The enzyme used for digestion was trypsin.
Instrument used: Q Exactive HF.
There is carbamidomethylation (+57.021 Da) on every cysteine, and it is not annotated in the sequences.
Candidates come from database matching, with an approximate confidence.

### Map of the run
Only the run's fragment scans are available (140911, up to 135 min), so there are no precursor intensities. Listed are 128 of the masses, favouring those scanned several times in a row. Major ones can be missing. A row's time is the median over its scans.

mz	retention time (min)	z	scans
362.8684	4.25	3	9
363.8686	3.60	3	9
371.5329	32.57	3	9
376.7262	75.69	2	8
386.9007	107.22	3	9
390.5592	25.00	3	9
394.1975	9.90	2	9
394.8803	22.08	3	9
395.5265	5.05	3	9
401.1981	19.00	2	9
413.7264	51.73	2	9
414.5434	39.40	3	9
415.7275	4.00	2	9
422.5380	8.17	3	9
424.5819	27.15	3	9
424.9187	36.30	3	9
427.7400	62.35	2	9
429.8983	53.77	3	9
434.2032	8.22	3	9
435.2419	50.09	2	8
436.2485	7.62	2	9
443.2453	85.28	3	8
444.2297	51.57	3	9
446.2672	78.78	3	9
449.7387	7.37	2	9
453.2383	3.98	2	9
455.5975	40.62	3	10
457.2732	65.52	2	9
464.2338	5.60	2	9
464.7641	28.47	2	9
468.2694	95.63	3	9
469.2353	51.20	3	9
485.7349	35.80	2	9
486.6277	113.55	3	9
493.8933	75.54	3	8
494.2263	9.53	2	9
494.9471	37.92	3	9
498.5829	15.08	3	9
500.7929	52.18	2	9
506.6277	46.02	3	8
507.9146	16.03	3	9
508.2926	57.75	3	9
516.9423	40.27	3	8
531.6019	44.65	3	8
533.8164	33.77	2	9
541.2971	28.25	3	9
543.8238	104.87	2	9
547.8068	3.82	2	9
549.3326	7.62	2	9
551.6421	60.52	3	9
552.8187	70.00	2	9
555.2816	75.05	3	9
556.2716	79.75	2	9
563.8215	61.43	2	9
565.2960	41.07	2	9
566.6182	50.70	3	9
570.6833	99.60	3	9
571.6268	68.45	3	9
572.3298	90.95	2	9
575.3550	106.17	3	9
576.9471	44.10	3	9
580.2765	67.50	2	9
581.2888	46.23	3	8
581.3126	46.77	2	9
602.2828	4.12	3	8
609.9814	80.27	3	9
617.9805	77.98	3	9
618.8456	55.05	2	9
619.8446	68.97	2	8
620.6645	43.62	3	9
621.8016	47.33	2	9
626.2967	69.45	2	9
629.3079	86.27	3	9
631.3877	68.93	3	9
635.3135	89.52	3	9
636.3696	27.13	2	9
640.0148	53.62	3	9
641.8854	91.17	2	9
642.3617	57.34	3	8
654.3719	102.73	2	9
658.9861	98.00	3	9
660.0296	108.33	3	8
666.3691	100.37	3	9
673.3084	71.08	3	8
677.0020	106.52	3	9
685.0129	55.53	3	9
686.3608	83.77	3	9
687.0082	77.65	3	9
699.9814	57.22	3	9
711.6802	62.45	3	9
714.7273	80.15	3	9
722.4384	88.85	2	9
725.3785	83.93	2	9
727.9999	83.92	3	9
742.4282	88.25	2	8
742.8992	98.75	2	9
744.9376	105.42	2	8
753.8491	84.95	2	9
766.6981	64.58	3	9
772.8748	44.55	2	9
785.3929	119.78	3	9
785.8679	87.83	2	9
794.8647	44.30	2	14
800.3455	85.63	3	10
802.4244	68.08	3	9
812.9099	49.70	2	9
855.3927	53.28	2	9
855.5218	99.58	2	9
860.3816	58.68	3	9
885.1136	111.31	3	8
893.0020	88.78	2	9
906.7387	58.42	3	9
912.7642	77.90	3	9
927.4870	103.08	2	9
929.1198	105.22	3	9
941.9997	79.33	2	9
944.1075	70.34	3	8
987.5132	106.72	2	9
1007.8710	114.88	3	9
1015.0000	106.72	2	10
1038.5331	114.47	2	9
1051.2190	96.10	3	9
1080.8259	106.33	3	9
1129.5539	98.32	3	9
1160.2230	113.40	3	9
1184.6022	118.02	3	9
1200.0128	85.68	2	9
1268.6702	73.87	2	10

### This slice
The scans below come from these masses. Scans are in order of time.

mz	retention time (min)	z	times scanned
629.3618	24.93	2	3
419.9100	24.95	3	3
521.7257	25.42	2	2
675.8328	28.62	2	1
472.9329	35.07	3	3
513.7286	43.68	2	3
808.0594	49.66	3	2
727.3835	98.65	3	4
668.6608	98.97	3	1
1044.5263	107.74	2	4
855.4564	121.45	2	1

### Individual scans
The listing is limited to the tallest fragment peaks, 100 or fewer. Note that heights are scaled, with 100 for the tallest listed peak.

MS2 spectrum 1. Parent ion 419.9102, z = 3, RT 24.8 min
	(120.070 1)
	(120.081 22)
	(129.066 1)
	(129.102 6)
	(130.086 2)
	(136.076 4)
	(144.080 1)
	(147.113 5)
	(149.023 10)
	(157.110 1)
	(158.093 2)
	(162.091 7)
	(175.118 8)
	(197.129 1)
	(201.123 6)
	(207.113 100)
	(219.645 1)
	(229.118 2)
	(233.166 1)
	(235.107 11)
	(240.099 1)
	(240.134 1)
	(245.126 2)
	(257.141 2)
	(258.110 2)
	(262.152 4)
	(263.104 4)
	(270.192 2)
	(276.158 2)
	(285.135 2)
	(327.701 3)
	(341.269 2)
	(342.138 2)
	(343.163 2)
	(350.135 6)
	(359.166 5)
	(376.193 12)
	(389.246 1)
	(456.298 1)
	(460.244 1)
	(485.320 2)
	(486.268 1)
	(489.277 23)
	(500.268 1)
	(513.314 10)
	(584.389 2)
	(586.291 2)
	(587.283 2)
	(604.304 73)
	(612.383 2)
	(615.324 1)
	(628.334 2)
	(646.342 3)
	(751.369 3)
Fragment ions:
| m/z | ion |
|---|---|
| 147.113 | y1 |
| 276.158 | y2 |
| 389.246 | y3 |
| 646.342 | y5 |
| 270.192 | b2 |
| 456.298 | b4 |
| 513.314 | b5 |
| 612.383 | b6 |
| 129.102 | y1-H2O |
| 130.086 | y1-NH3 |
| 500.268 | y4-NH3 |
| 628.334 | y5-H2O |
| 219.645 | b4-H2O++ |
| 341.269 | a3 |
| 485.320 | a5 |
| 584.389 | a6 |
Suggested sequence: RLVSGVEQIEK
Estimated confidence: 0.90

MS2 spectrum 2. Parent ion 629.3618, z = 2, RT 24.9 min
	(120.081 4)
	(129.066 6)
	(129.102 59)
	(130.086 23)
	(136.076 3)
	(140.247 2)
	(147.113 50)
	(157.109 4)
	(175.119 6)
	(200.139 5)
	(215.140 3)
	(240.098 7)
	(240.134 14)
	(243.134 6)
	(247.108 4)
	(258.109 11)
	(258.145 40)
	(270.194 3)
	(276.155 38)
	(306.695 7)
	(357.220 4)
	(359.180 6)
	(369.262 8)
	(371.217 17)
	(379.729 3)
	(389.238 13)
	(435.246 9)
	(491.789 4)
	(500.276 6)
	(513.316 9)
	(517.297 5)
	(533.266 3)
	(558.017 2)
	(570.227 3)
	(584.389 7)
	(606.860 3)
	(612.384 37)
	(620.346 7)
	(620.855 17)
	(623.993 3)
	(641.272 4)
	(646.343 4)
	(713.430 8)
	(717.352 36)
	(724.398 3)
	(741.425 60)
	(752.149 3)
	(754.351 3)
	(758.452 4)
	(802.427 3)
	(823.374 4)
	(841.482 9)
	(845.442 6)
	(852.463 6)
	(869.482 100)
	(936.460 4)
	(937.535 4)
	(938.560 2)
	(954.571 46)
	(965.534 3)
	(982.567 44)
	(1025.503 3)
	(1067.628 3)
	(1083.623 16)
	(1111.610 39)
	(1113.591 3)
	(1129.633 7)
Same neutral mass as scan 1, at another charge and at about the same time. Recurring here: that scan's b2, b5, b6, y1, y2, y3 and y5.
Fragment ions:
| m/z | ion |
|---|---|
| 147.113 | y1 |
| 276.155 | y2 |
| 389.238 | y3 |
| 517.297 | y4 |
| 646.343 | y5 |
| 802.427 | y7 |
| 270.194 | b2 |
| 369.262 | b3 |
| 513.316 | b5 |
| 612.384 | b6 |
| 306.695 | b6++ |
| 741.425 | b7 |
| 371.217 | b7++ |
| 869.482 | b8 |
| 435.246 | b8++ |
| 982.567 | b9 |
| 491.789 | b9++ |
| 1111.610 | b10 |
| 129.102 | y1-H2O |
| 130.086 | y1-NH3 |
| 258.145 | y2-H2O |
| 500.276 | y4-NH3 |
| 724.398 | b7-NH3 |
| 852.463 | b8-NH3 |
| 965.534 | b9-NH3 |
| 584.389 | a6 |
| 713.430 | a7 |
| 954.571 | a9 |
| 1083.623 | a10 |
| 620.855 | prec-NH3++ |
| 215.140 | internal-IE-CO |
| 240.098 | internal-EQ-H2O |
| 243.134 | internal-IE |
| 258.109 | internal-EQ |
Suggested sequence: RLVSGVEQIEK
Estimated confidence: 0.99

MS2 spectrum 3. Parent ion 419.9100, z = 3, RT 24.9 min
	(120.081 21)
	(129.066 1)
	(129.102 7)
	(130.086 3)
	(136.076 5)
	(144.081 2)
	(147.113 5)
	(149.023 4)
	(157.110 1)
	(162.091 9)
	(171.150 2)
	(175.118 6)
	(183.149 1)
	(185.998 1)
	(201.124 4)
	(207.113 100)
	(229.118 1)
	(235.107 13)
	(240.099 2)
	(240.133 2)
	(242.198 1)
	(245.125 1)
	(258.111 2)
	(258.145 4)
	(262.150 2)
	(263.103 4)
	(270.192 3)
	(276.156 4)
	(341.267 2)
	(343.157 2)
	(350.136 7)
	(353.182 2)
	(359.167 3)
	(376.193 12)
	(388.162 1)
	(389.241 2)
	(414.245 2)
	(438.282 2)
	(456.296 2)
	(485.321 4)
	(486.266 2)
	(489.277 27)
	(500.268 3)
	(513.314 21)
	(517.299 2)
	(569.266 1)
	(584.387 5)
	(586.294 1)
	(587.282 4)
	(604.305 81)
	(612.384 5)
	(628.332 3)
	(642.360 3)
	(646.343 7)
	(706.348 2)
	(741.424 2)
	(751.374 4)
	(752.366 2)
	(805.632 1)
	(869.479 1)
The same precursor as scan 1 and at about the same time. The peaks in common include scan 1's b2, b4, b5, b6, y1, y2, y3 and y5.
Fragment ions:
| m/z | ion |
|---|---|
| 147.113 | y1 |
| 276.156 | y2 |
| 389.241 | y3 |
| 517.299 | y4 |
| 646.343 | y5 |
| 270.192 | b2 |
| 456.296 | b4 |
| 513.314 | b5 |
| 612.384 | b6 |
| 741.424 | b7 |
| 869.479 | b8 |
| 129.102 | y1-H2O |
| 130.086 | y1-NH3 |
| 258.145 | y2-H2O |
| 500.268 | y4-NH3 |
| 628.332 | y5-H2O |
| 438.282 | b4-H2O |
| 242.198 | a2 |
| 341.267 | a3 |
| 485.321 | a5 |
| 584.387 | a6 |
Suggested sequence: RLVSGVEQIEK
Estimated confidence: 0.99

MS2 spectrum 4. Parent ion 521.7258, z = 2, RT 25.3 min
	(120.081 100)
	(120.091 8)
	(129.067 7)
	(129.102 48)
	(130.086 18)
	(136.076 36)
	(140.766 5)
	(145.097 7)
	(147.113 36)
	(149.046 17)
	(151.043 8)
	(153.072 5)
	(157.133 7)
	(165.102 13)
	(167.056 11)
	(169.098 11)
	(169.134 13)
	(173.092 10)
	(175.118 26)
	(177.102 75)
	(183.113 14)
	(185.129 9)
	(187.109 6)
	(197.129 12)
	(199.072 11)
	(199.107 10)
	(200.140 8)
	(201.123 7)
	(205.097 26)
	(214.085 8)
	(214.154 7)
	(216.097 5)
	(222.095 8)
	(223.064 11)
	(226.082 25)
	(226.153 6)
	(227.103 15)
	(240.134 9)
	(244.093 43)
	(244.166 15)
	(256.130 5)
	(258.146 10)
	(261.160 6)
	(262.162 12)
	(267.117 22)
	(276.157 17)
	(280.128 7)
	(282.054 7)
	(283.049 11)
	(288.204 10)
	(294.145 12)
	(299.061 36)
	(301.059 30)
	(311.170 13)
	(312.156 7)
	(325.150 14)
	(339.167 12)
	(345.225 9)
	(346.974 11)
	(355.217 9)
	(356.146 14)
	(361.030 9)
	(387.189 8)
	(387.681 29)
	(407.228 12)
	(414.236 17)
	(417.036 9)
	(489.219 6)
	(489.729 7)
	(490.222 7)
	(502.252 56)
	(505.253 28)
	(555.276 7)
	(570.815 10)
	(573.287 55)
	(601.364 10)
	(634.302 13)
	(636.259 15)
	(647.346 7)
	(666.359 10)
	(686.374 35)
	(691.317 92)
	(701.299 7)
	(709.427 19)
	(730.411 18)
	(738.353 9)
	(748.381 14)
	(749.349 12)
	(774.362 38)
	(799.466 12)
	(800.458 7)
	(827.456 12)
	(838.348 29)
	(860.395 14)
Fragment ions:
| m/z | ion |
|---|---|
| 175.118 | y1 |
| 288.204 | y2 |
| 345.225 | y3 |
| 505.253 | y4 |
| 634.302 | y5 |
| 691.317 | y6 |
| 838.348 | y7 |
| 205.097 | b2 |
| 177.102 | a2 |
| 489.729 | prec-CH4SO++ |
| 120.081 | imm(F) |
Suggested sequence: GFM(ox)GECGLR
Estimated confidence: 0.99

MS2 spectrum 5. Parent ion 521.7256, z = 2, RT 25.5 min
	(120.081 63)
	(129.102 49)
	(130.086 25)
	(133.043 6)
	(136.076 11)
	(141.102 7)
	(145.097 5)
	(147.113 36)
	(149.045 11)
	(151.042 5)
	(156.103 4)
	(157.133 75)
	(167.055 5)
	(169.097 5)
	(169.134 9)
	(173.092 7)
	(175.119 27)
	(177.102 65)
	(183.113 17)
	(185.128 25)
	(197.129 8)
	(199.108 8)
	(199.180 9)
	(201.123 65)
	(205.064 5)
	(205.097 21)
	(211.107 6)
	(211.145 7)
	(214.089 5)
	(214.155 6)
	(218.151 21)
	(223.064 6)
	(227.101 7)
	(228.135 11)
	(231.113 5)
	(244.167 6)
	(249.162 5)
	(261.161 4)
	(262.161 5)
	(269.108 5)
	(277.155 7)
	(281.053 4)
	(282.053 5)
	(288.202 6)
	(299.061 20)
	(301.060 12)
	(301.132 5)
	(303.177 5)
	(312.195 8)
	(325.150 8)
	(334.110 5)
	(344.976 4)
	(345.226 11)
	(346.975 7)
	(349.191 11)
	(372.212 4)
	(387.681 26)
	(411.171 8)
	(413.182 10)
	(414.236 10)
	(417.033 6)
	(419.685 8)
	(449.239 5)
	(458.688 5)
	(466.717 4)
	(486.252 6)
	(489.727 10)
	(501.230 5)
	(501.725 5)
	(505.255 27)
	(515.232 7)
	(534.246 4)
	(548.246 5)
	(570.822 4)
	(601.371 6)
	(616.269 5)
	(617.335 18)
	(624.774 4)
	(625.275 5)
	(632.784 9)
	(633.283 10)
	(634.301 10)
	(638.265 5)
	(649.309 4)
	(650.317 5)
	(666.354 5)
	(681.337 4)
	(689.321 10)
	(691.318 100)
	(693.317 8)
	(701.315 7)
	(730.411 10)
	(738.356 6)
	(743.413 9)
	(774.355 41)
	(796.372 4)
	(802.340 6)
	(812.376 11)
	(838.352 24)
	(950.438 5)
The same precursor as scan 4 and at about the same time. Shared peaks include that scan's b2, y1, y2, y3, y4, y5, y6 and y7.
Fragment ions:
| m/z | ion |
|---|---|
| 175.119 | y1 |
| 288.202 | y2 |
| 345.226 | y3 |
| 505.255 | y4 |
| 634.301 | y5 |
| 691.318 | y6 |
| 838.352 | y7 |
| 419.685 | y7++ |
| 205.097 | b2 |
| 774.355 | y7-CH4SO |
| 387.681 | y7-CH4SO++ |
| 411.171 | y7-NH3++ |
| 177.102 | a2 |
| 489.727 | prec-CH4SO++ |
| 334.110 | internal-M(ox)GE |
| 120.081 | imm(F) |
| 133.043 | imm(C(cam)) |
Suggested sequence: GFM(ox)GECGLR
Estimated confidence: 0.99
Probable second peptide in the scan: ALLNNSHYYHMAK, 3+, precursor 521.26. Ions: y1 147.113, b2 185.128, y2 218.151, y3 349.191, y4 486.252, y5 649.309, y6 812.376

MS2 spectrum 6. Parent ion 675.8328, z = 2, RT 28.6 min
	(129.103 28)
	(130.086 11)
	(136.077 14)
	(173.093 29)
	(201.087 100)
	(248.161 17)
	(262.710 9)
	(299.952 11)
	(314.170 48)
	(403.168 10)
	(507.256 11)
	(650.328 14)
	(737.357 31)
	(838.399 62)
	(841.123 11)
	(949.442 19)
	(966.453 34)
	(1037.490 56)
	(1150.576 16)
Fragment ions:
| m/z | ion |
|---|---|
| 248.161 | y2 |
| 650.328 | y5 |
| 737.357 | y6 |
| 838.399 | y7 |
| 966.453 | y8 |
| 1037.490 | y9 |
| 1150.576 | y10 |
| 201.087 | b2 |
| 314.170 | b3 |
| 129.103 | y1-H2O |
| 130.086 | y1-NH3 |
| 949.442 | y8-NH3 |
| 173.093 | a2 |
| 403.168 | internal-CLE |
Suggested sequence: AELAQTSCLETK
Estimated confidence: 0.99

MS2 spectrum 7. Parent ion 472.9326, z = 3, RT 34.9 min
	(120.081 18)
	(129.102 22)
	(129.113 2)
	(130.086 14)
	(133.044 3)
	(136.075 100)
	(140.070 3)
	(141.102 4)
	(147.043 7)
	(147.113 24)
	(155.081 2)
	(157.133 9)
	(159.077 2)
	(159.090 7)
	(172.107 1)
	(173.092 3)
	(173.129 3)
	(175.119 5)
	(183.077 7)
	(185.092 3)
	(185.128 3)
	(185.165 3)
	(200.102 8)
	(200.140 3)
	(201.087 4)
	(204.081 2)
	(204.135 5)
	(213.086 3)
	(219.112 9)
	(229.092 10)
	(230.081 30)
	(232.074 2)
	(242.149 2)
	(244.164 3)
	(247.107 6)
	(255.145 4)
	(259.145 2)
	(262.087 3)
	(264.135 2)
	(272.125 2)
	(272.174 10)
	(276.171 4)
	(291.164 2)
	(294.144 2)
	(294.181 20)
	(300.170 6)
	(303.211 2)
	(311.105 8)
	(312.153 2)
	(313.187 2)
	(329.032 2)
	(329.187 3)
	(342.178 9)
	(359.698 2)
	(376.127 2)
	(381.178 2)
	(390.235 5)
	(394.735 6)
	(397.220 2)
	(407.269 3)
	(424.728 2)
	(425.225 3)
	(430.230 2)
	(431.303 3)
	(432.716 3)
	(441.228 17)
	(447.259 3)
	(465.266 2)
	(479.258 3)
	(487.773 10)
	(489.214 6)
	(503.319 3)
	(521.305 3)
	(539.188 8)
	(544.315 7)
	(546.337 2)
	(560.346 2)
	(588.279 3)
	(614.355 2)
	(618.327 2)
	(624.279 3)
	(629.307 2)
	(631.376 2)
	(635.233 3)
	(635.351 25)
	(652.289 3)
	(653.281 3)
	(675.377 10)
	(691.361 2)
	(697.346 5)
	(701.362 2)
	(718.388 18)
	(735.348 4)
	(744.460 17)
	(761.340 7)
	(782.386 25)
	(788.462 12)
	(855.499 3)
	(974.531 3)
Fragment ions:
| m/z | ion |
|---|---|
| 175.119 | y1 |
| 303.211 | y2 |
| 431.303 | y3 |
| 546.337 | y4 |
| 675.377 | y5 |
| 788.462 | y6 |
| 394.735 | y6++ |
| 974.531 | y7 |
| 487.773 | y7++ |
| 544.315 | y8++ |
| 329.187 | y5-H2O++ |
| 479.258 | y7-NH3++ |
| 213.086 | b2-H2O |
| 312.153 | b3-H2O |
| 129.113 | imm(R) |
| 159.090 | imm(W) |
Suggested sequence: ETVLWIEDKKR
Estimated confidence: 0.90
Probable second peptide in the scan: YM(ox)NNIFK, 2+, precursor 473.23. Ions: y1 147.113, y2 294.181, b2 311.105, y4 521.305, b4 539.188, y5 635.351, y6 782.386

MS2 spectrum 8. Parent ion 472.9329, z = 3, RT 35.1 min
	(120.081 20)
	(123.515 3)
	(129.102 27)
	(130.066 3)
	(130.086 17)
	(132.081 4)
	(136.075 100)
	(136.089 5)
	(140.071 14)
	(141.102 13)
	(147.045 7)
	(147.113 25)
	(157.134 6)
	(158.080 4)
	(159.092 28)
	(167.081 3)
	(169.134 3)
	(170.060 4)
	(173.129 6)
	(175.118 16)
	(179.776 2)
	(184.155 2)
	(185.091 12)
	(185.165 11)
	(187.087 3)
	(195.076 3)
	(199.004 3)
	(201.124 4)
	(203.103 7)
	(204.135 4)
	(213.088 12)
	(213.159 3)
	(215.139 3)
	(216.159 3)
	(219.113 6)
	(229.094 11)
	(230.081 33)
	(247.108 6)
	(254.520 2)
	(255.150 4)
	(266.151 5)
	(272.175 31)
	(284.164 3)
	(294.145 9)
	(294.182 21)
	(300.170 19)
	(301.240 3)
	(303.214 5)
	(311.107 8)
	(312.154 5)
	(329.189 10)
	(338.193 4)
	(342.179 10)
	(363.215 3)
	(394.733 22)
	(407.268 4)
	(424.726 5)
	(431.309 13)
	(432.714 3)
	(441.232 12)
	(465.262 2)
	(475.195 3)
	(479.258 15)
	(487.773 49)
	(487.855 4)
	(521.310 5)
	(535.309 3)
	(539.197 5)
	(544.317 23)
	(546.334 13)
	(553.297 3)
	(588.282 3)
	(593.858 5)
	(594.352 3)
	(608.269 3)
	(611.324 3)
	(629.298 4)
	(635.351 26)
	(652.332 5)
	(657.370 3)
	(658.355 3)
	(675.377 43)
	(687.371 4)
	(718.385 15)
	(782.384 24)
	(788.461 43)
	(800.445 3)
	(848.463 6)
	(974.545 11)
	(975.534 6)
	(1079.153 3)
The same precursor as scan 7 and at about the same time. Recurring here: scan 7's y3, y4, y5, y6, y6++, y7, y7++ and y8++.
Fragment ions:
| m/z | ion |
|---|---|
| 175.118 | y1 |
| 303.214 | y2 |
| 431.309 | y3 |
| 216.159 | y3++ |
| 546.334 | y4 |
| 675.377 | y5 |
| 338.193 | y5++ |
| 788.461 | y6 |
| 394.733 | y6++ |
| 974.545 | y7 |
| 487.773 | y7++ |
| 544.317 | y8++ |
| 363.215 | y8+++ |
| 593.858 | y9++ |
| 657.370 | y5-H2O |
| 658.355 | y5-NH3 |
| 329.189 | y5-H2O++ |
| 479.258 | y7-NH3++ |
| 535.309 | y8-H2O++ |
| 213.088 | b2-H2O |
| 312.154 | b3-H2O |
| 611.324 | b5-H2O |
| 203.103 | a2 |
| 159.092 | imm(W) |
Suggested sequence: ETVLWIEDKKR
Estimated confidence: 0.99
Probable second peptide in the scan: YM(ox)NNIFK, 2+, precursor 473.23. Ions: y1 147.113, y2 294.182, b2 311.107, y3 407.268, y4 521.310, y5 635.351, y6 782.384

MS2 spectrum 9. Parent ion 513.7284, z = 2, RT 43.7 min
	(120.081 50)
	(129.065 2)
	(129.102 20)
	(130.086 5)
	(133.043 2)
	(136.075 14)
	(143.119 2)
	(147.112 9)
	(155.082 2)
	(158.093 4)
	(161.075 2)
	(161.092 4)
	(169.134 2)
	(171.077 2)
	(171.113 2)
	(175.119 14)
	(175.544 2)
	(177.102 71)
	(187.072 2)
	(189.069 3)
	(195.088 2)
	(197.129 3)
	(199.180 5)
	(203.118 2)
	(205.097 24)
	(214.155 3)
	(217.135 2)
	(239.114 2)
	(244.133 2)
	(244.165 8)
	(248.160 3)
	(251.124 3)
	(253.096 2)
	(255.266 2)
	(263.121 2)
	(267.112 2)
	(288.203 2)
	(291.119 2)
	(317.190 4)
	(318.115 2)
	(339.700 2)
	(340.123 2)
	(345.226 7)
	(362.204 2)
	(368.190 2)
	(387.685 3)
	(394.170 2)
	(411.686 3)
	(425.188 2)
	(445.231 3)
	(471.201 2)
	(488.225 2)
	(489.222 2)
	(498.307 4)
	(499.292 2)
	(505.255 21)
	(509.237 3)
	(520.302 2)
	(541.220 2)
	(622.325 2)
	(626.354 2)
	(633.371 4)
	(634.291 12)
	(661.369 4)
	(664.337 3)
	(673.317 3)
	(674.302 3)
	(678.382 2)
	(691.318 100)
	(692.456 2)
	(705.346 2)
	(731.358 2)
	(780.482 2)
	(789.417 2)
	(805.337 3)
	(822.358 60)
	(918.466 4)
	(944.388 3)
Against scan 5, the neutral mass is about 15.99 Da lighter. Shared peaks include that scan's b2, y1, y2, y3, y4, y5 and y6. Moved by the same mass, divided by the ion's charge: that scan's y7 to 822.358, y7++ to 411.686.
Fragment ions:
| m/z | ion |
|---|---|
| 175.119 | y1 |
| 288.203 | y2 |
| 345.226 | y3 |
| 505.255 | y4 |
| 634.291 | y5 |
| 691.318 | y6 |
| 822.358 | y7 |
| 411.686 | y7++ |
| 205.097 | b2 |
| 158.093 | y1-NH3 |
| 488.225 | y4-NH3 |
| 805.337 | y7-NH3 |
| 177.102 | a2 |
| 143.119 | internal-GL-CO |
| 161.075 | internal-MG-CO |
| 171.113 | internal-GL |
| 187.072 | internal-GE |
| 189.069 | internal-MG |
| 120.081 | imm(F) |
| 133.043 | imm(C(cam)) |
Suggested sequence: GFMGECGLR
Estimated confidence: 0.99

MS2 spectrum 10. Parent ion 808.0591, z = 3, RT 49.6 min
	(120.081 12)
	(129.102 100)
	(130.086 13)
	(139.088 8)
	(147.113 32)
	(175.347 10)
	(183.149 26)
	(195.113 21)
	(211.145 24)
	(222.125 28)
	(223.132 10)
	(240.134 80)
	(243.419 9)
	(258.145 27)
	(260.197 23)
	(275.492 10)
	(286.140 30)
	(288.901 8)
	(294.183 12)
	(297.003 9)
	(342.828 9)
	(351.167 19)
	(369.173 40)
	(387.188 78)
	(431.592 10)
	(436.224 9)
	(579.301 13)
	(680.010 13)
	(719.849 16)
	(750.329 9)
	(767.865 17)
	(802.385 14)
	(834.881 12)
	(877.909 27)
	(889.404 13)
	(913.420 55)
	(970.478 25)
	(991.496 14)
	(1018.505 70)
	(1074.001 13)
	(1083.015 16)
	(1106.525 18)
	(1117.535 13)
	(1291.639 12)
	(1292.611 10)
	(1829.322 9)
Fragment ions:
| m/z | ion |
|---|---|
| 147.113 | y1 |
| 260.197 | y2 |
| 991.496 | y9 |
| 1106.525 | y10 |
| 1291.639 | y12 |
| 877.909 | y17++ |
| 913.420 | y18++ |
| 1018.505 | y20++ |
| 1083.015 | y21++ |
| 258.145 | b2 |
| 387.188 | b3 |
| 129.102 | y1-H2O |
| 130.086 | y1-NH3 |
| 240.134 | b2-H2O |
| 369.173 | b3-H2O |
| 802.385 | prec-NH3+++ |
| 183.149 | internal-PI-CO |
| 211.145 | internal-PI |
| 120.081 | imm(F) |
Suggested sequence: EKEPIASGGDFGKDEDSSEALLK
Estimated confidence: 0.90

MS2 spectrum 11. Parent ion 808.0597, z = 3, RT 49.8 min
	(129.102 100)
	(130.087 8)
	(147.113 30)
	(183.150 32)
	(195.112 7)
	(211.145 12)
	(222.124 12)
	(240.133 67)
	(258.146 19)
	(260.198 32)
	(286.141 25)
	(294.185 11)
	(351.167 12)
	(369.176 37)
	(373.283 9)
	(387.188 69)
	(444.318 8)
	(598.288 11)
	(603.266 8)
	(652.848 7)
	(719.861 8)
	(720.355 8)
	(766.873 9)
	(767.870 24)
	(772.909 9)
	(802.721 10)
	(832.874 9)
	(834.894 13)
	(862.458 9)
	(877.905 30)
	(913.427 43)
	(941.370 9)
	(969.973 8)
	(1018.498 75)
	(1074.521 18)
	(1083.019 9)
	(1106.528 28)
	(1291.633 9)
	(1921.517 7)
Same precursor as scan 10 and at about the same time. Shared peaks include scan 10's y1, y2, y10, y12, y17++, y18++, y20++ and y21++.
Fragment ions:
| m/z | ion |
|---|---|
| 147.113 | y1 |
| 260.198 | y2 |
| 373.283 | y3 |
| 444.318 | y4 |
| 862.458 | y8 |
| 1106.528 | y10 |
| 1291.633 | y12 |
| 719.861 | y13++ |
| 877.905 | y17++ |
| 913.427 | y18++ |
| 969.973 | y19++ |
| 1018.498 | y20++ |
| 1083.019 | y21++ |
| 258.146 | b2 |
| 387.188 | b3 |
| 129.102 | y1-H2O |
| 130.087 | y1-NH3 |
| 1074.521 | y21-NH3++ |
| 240.133 | b2-H2O |
| 369.176 | b3-H2O |
| 183.150 | internal-PI-CO |
| 211.145 | internal-PI |
Suggested sequence: EKEPIASGGDFGKDEDSSEALLK
Estimated confidence: 0.99

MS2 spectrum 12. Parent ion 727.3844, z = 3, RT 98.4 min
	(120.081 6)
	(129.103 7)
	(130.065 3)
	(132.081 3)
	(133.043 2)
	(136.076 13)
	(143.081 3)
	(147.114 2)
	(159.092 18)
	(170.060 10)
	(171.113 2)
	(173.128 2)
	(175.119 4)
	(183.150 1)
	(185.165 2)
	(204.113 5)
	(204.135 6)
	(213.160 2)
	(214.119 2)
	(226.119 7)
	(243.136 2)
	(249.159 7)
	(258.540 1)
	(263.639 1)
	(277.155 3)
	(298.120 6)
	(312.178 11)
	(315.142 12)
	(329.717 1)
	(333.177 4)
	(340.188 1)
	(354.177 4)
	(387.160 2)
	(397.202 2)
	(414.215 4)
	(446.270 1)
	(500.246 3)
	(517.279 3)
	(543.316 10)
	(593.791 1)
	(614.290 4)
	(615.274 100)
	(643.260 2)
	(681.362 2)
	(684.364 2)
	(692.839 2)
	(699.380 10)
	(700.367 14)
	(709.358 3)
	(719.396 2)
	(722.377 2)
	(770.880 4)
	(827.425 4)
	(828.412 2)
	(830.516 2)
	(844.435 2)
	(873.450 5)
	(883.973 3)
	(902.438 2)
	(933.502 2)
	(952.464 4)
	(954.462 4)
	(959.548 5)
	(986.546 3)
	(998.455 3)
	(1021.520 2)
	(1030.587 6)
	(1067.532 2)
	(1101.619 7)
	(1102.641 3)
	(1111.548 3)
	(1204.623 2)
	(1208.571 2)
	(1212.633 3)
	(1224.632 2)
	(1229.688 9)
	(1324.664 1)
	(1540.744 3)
Fragment ions:
| m/z | ion |
|---|---|
| 147.114 | y1 |
| 204.135 | y2 |
| 333.177 | y3 |
| 446.270 | y4 |
| 543.316 | y5 |
| 873.450 | y8 |
| 986.546 | y9 |
| 1224.632 | y11 |
| 692.839 | y12++ |
| 1540.744 | y14 |
| 770.880 | y14++ |
| 827.425 | y15++ |
| 883.973 | y16++ |
| 933.502 | y17++ |
| 315.142 | b2 |
| 414.215 | b3 |
| 129.103 | y1-H2O |
| 298.120 | b2-NH3 |
| 340.188 | internal-PIE |
| 133.043 | imm(C(cam)) |
| 159.092 | imm(W) |
Suggested sequence: WQVLIGVCTHLGCIPIEGK
Estimated confidence: 0.99

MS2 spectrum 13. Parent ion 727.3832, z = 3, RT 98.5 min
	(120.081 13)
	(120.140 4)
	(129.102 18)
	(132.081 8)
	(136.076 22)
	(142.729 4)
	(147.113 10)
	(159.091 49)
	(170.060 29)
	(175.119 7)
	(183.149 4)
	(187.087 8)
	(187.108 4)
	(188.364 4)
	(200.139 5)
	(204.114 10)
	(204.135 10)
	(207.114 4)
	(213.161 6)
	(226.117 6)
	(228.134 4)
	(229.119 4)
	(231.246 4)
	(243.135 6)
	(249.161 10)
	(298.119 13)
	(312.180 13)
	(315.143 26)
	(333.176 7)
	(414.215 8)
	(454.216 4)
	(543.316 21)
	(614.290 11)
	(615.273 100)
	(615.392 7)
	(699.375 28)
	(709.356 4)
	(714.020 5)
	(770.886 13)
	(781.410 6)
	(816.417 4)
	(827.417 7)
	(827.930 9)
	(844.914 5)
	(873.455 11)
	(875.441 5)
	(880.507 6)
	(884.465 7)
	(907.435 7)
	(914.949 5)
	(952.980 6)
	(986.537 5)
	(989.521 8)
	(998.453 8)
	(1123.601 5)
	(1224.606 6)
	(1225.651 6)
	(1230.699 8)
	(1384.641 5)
Same precursor as scan 12 and at about the same time. Recurring here: scan 12's y1, y2, y3, y5, y8, y9, y14++ and y15++.
Fragment ions:
| m/z | ion |
|---|---|
| 147.113 | y1 |
| 204.135 | y2 |
| 333.176 | y3 |
| 543.316 | y5 |
| 816.417 | y7 |
| 873.455 | y8 |
| 986.537 | y9 |
| 1123.601 | y10 |
| 770.886 | y14++ |
| 827.417 | y15++ |
| 315.143 | b2 |
| 414.215 | b3 |
| 129.102 | y1-H2O |
| 187.108 | y2-NH3 |
| 875.441 | y16-NH3++ |
| 298.119 | b2-NH3 |
| 159.091 | imm(W) |
Suggested sequence: WQVLIGVCTHLGCIPIEGK
Estimated confidence: 0.99

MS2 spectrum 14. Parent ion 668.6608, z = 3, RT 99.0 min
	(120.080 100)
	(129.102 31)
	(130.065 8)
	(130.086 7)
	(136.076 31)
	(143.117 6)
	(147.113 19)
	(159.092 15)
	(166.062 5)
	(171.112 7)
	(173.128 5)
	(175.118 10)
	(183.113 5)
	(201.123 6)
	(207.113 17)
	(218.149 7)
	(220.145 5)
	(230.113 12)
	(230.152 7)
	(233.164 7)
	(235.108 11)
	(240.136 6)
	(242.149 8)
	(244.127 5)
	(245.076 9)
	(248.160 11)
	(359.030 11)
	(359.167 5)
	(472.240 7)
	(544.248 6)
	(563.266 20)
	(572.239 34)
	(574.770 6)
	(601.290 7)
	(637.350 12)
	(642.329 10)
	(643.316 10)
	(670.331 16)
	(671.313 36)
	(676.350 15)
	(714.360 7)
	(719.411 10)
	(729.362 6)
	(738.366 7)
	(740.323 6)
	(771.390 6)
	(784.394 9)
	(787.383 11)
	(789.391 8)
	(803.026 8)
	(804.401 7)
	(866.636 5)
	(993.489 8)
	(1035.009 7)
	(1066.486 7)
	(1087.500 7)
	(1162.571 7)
Fragment ions:
| m/z | ion |
|---|---|
| 147.113 | y1 |
| 218.149 | y2 |
| 563.266 | y5 |
| 676.350 | y6 |
| 804.401 | y7 |
| 230.113 | b2 |
| 472.240 | b4 |
| 601.290 | b5 |
| 714.360 | b6 |
| 1087.500 | b9 |
| 129.102 | y1-H2O |
| 130.086 | y1-NH3 |
| 201.123 | y2-NH3 |
| 787.383 | y7-NH3 |
Suggested sequence: TQIEELEDELQLTEDAK
Estimated confidence: 0.99

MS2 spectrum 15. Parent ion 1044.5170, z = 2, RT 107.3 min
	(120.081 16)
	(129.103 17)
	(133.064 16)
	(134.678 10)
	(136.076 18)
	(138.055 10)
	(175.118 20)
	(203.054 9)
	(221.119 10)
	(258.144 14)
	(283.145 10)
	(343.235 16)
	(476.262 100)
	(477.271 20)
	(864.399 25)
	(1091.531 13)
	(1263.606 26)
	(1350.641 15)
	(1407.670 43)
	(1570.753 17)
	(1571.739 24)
Fragment ions: none made
Suggested sequence: none found

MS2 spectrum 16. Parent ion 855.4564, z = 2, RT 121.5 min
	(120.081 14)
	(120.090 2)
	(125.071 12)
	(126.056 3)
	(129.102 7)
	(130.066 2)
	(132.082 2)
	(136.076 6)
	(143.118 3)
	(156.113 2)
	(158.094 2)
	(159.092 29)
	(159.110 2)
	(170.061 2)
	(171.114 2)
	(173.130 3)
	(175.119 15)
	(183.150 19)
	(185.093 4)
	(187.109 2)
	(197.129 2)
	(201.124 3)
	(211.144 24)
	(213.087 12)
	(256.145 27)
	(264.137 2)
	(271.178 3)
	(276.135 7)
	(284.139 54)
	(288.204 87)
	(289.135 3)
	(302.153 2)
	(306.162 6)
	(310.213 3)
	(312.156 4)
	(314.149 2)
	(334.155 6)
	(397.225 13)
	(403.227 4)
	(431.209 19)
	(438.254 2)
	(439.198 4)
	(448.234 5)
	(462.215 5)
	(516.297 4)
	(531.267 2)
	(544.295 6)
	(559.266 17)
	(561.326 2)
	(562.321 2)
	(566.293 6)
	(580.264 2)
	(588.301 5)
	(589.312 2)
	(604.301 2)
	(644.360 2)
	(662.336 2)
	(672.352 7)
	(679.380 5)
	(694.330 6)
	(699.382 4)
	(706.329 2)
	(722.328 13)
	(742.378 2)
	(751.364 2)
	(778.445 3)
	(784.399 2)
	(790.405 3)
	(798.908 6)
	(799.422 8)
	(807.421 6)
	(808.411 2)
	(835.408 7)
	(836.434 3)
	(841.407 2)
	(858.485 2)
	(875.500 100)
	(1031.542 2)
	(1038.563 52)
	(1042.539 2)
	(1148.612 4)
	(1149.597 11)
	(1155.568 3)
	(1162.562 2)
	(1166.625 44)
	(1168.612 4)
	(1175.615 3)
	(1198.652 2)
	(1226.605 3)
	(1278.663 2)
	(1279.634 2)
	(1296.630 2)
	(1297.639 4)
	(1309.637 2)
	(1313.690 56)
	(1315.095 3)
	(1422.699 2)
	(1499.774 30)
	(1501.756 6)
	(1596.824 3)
Fragment ions:
| m/z | ion |
|---|---|
| 175.119 | y1 |
| 288.204 | y2 |
| 403.227 | y3 |
| 566.293 | y4 |
| 679.380 | y5 |
| 778.445 | y6 |
| 875.500 | y7 |
| 438.254 | y7++ |
| 1038.563 | y8 |
| 1166.625 | y9 |
| 1313.690 | y10 |
| 1499.774 | y11 |
| 1596.824 | y12 |
| 798.908 | y12++ |
| 211.144 | b2 |
| 397.225 | b3 |
| 544.295 | b4 |
| 672.352 | b5 |
| 835.408 | b6 |
| 1031.542 | b8 |
| 1422.699 | b11 |
| 158.094 | y1-NH3 |
| 271.178 | y2-NH3 |
| 858.485 | y7-NH3 |
| 1148.612 | y9-H2O |
| 1149.597 | y9-NH3 |
| 790.405 | y12-NH3++ |
| 183.150 | a2 |
| 516.297 | a4 |
| 644.360 | a5 |
| 807.421 | a6 |
| 197.129 | internal-PV |
| 256.145 | internal-PW-CO |
| 276.135 | internal-FQ |
| 284.139 | internal-PW |
| 306.162 | internal-WF-CO |
| 310.213 | internal-PVI |
| 334.155 | internal-WF |
| 431.209 | internal-PWF |
| 439.198 | internal-FQY |
| 462.215 | internal-WFQ |
| 559.266 | internal-PWFQ |
| 588.301 | internal-PVIYD |
| 722.328 | internal-PWFQY |
| 120.081 | imm(F) |
| 136.076 | imm(Y) |
| 159.092 | imm(W) |
Suggested sequence: IPWFQYPVIYDIR
Estimated confidence: 0.99

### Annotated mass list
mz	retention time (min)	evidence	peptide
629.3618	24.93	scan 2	RLVSGVEQIEK
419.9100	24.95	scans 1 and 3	RLVSGVEQIEK
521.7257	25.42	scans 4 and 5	GFM(ox)GECGLR
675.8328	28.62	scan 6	AELAQTSCLETK
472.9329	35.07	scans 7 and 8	ETVLWIEDKKR
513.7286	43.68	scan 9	GFMGECGLR
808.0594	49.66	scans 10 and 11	EKEPIASGGDFGKDEDSSEALLK
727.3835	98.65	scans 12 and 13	WQVLIGVCTHLGCIPIEGK
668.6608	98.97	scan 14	TQIEELEDELQLTEDAK
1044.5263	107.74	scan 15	unlabelled
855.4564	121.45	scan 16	IPWFQYPVIYDIR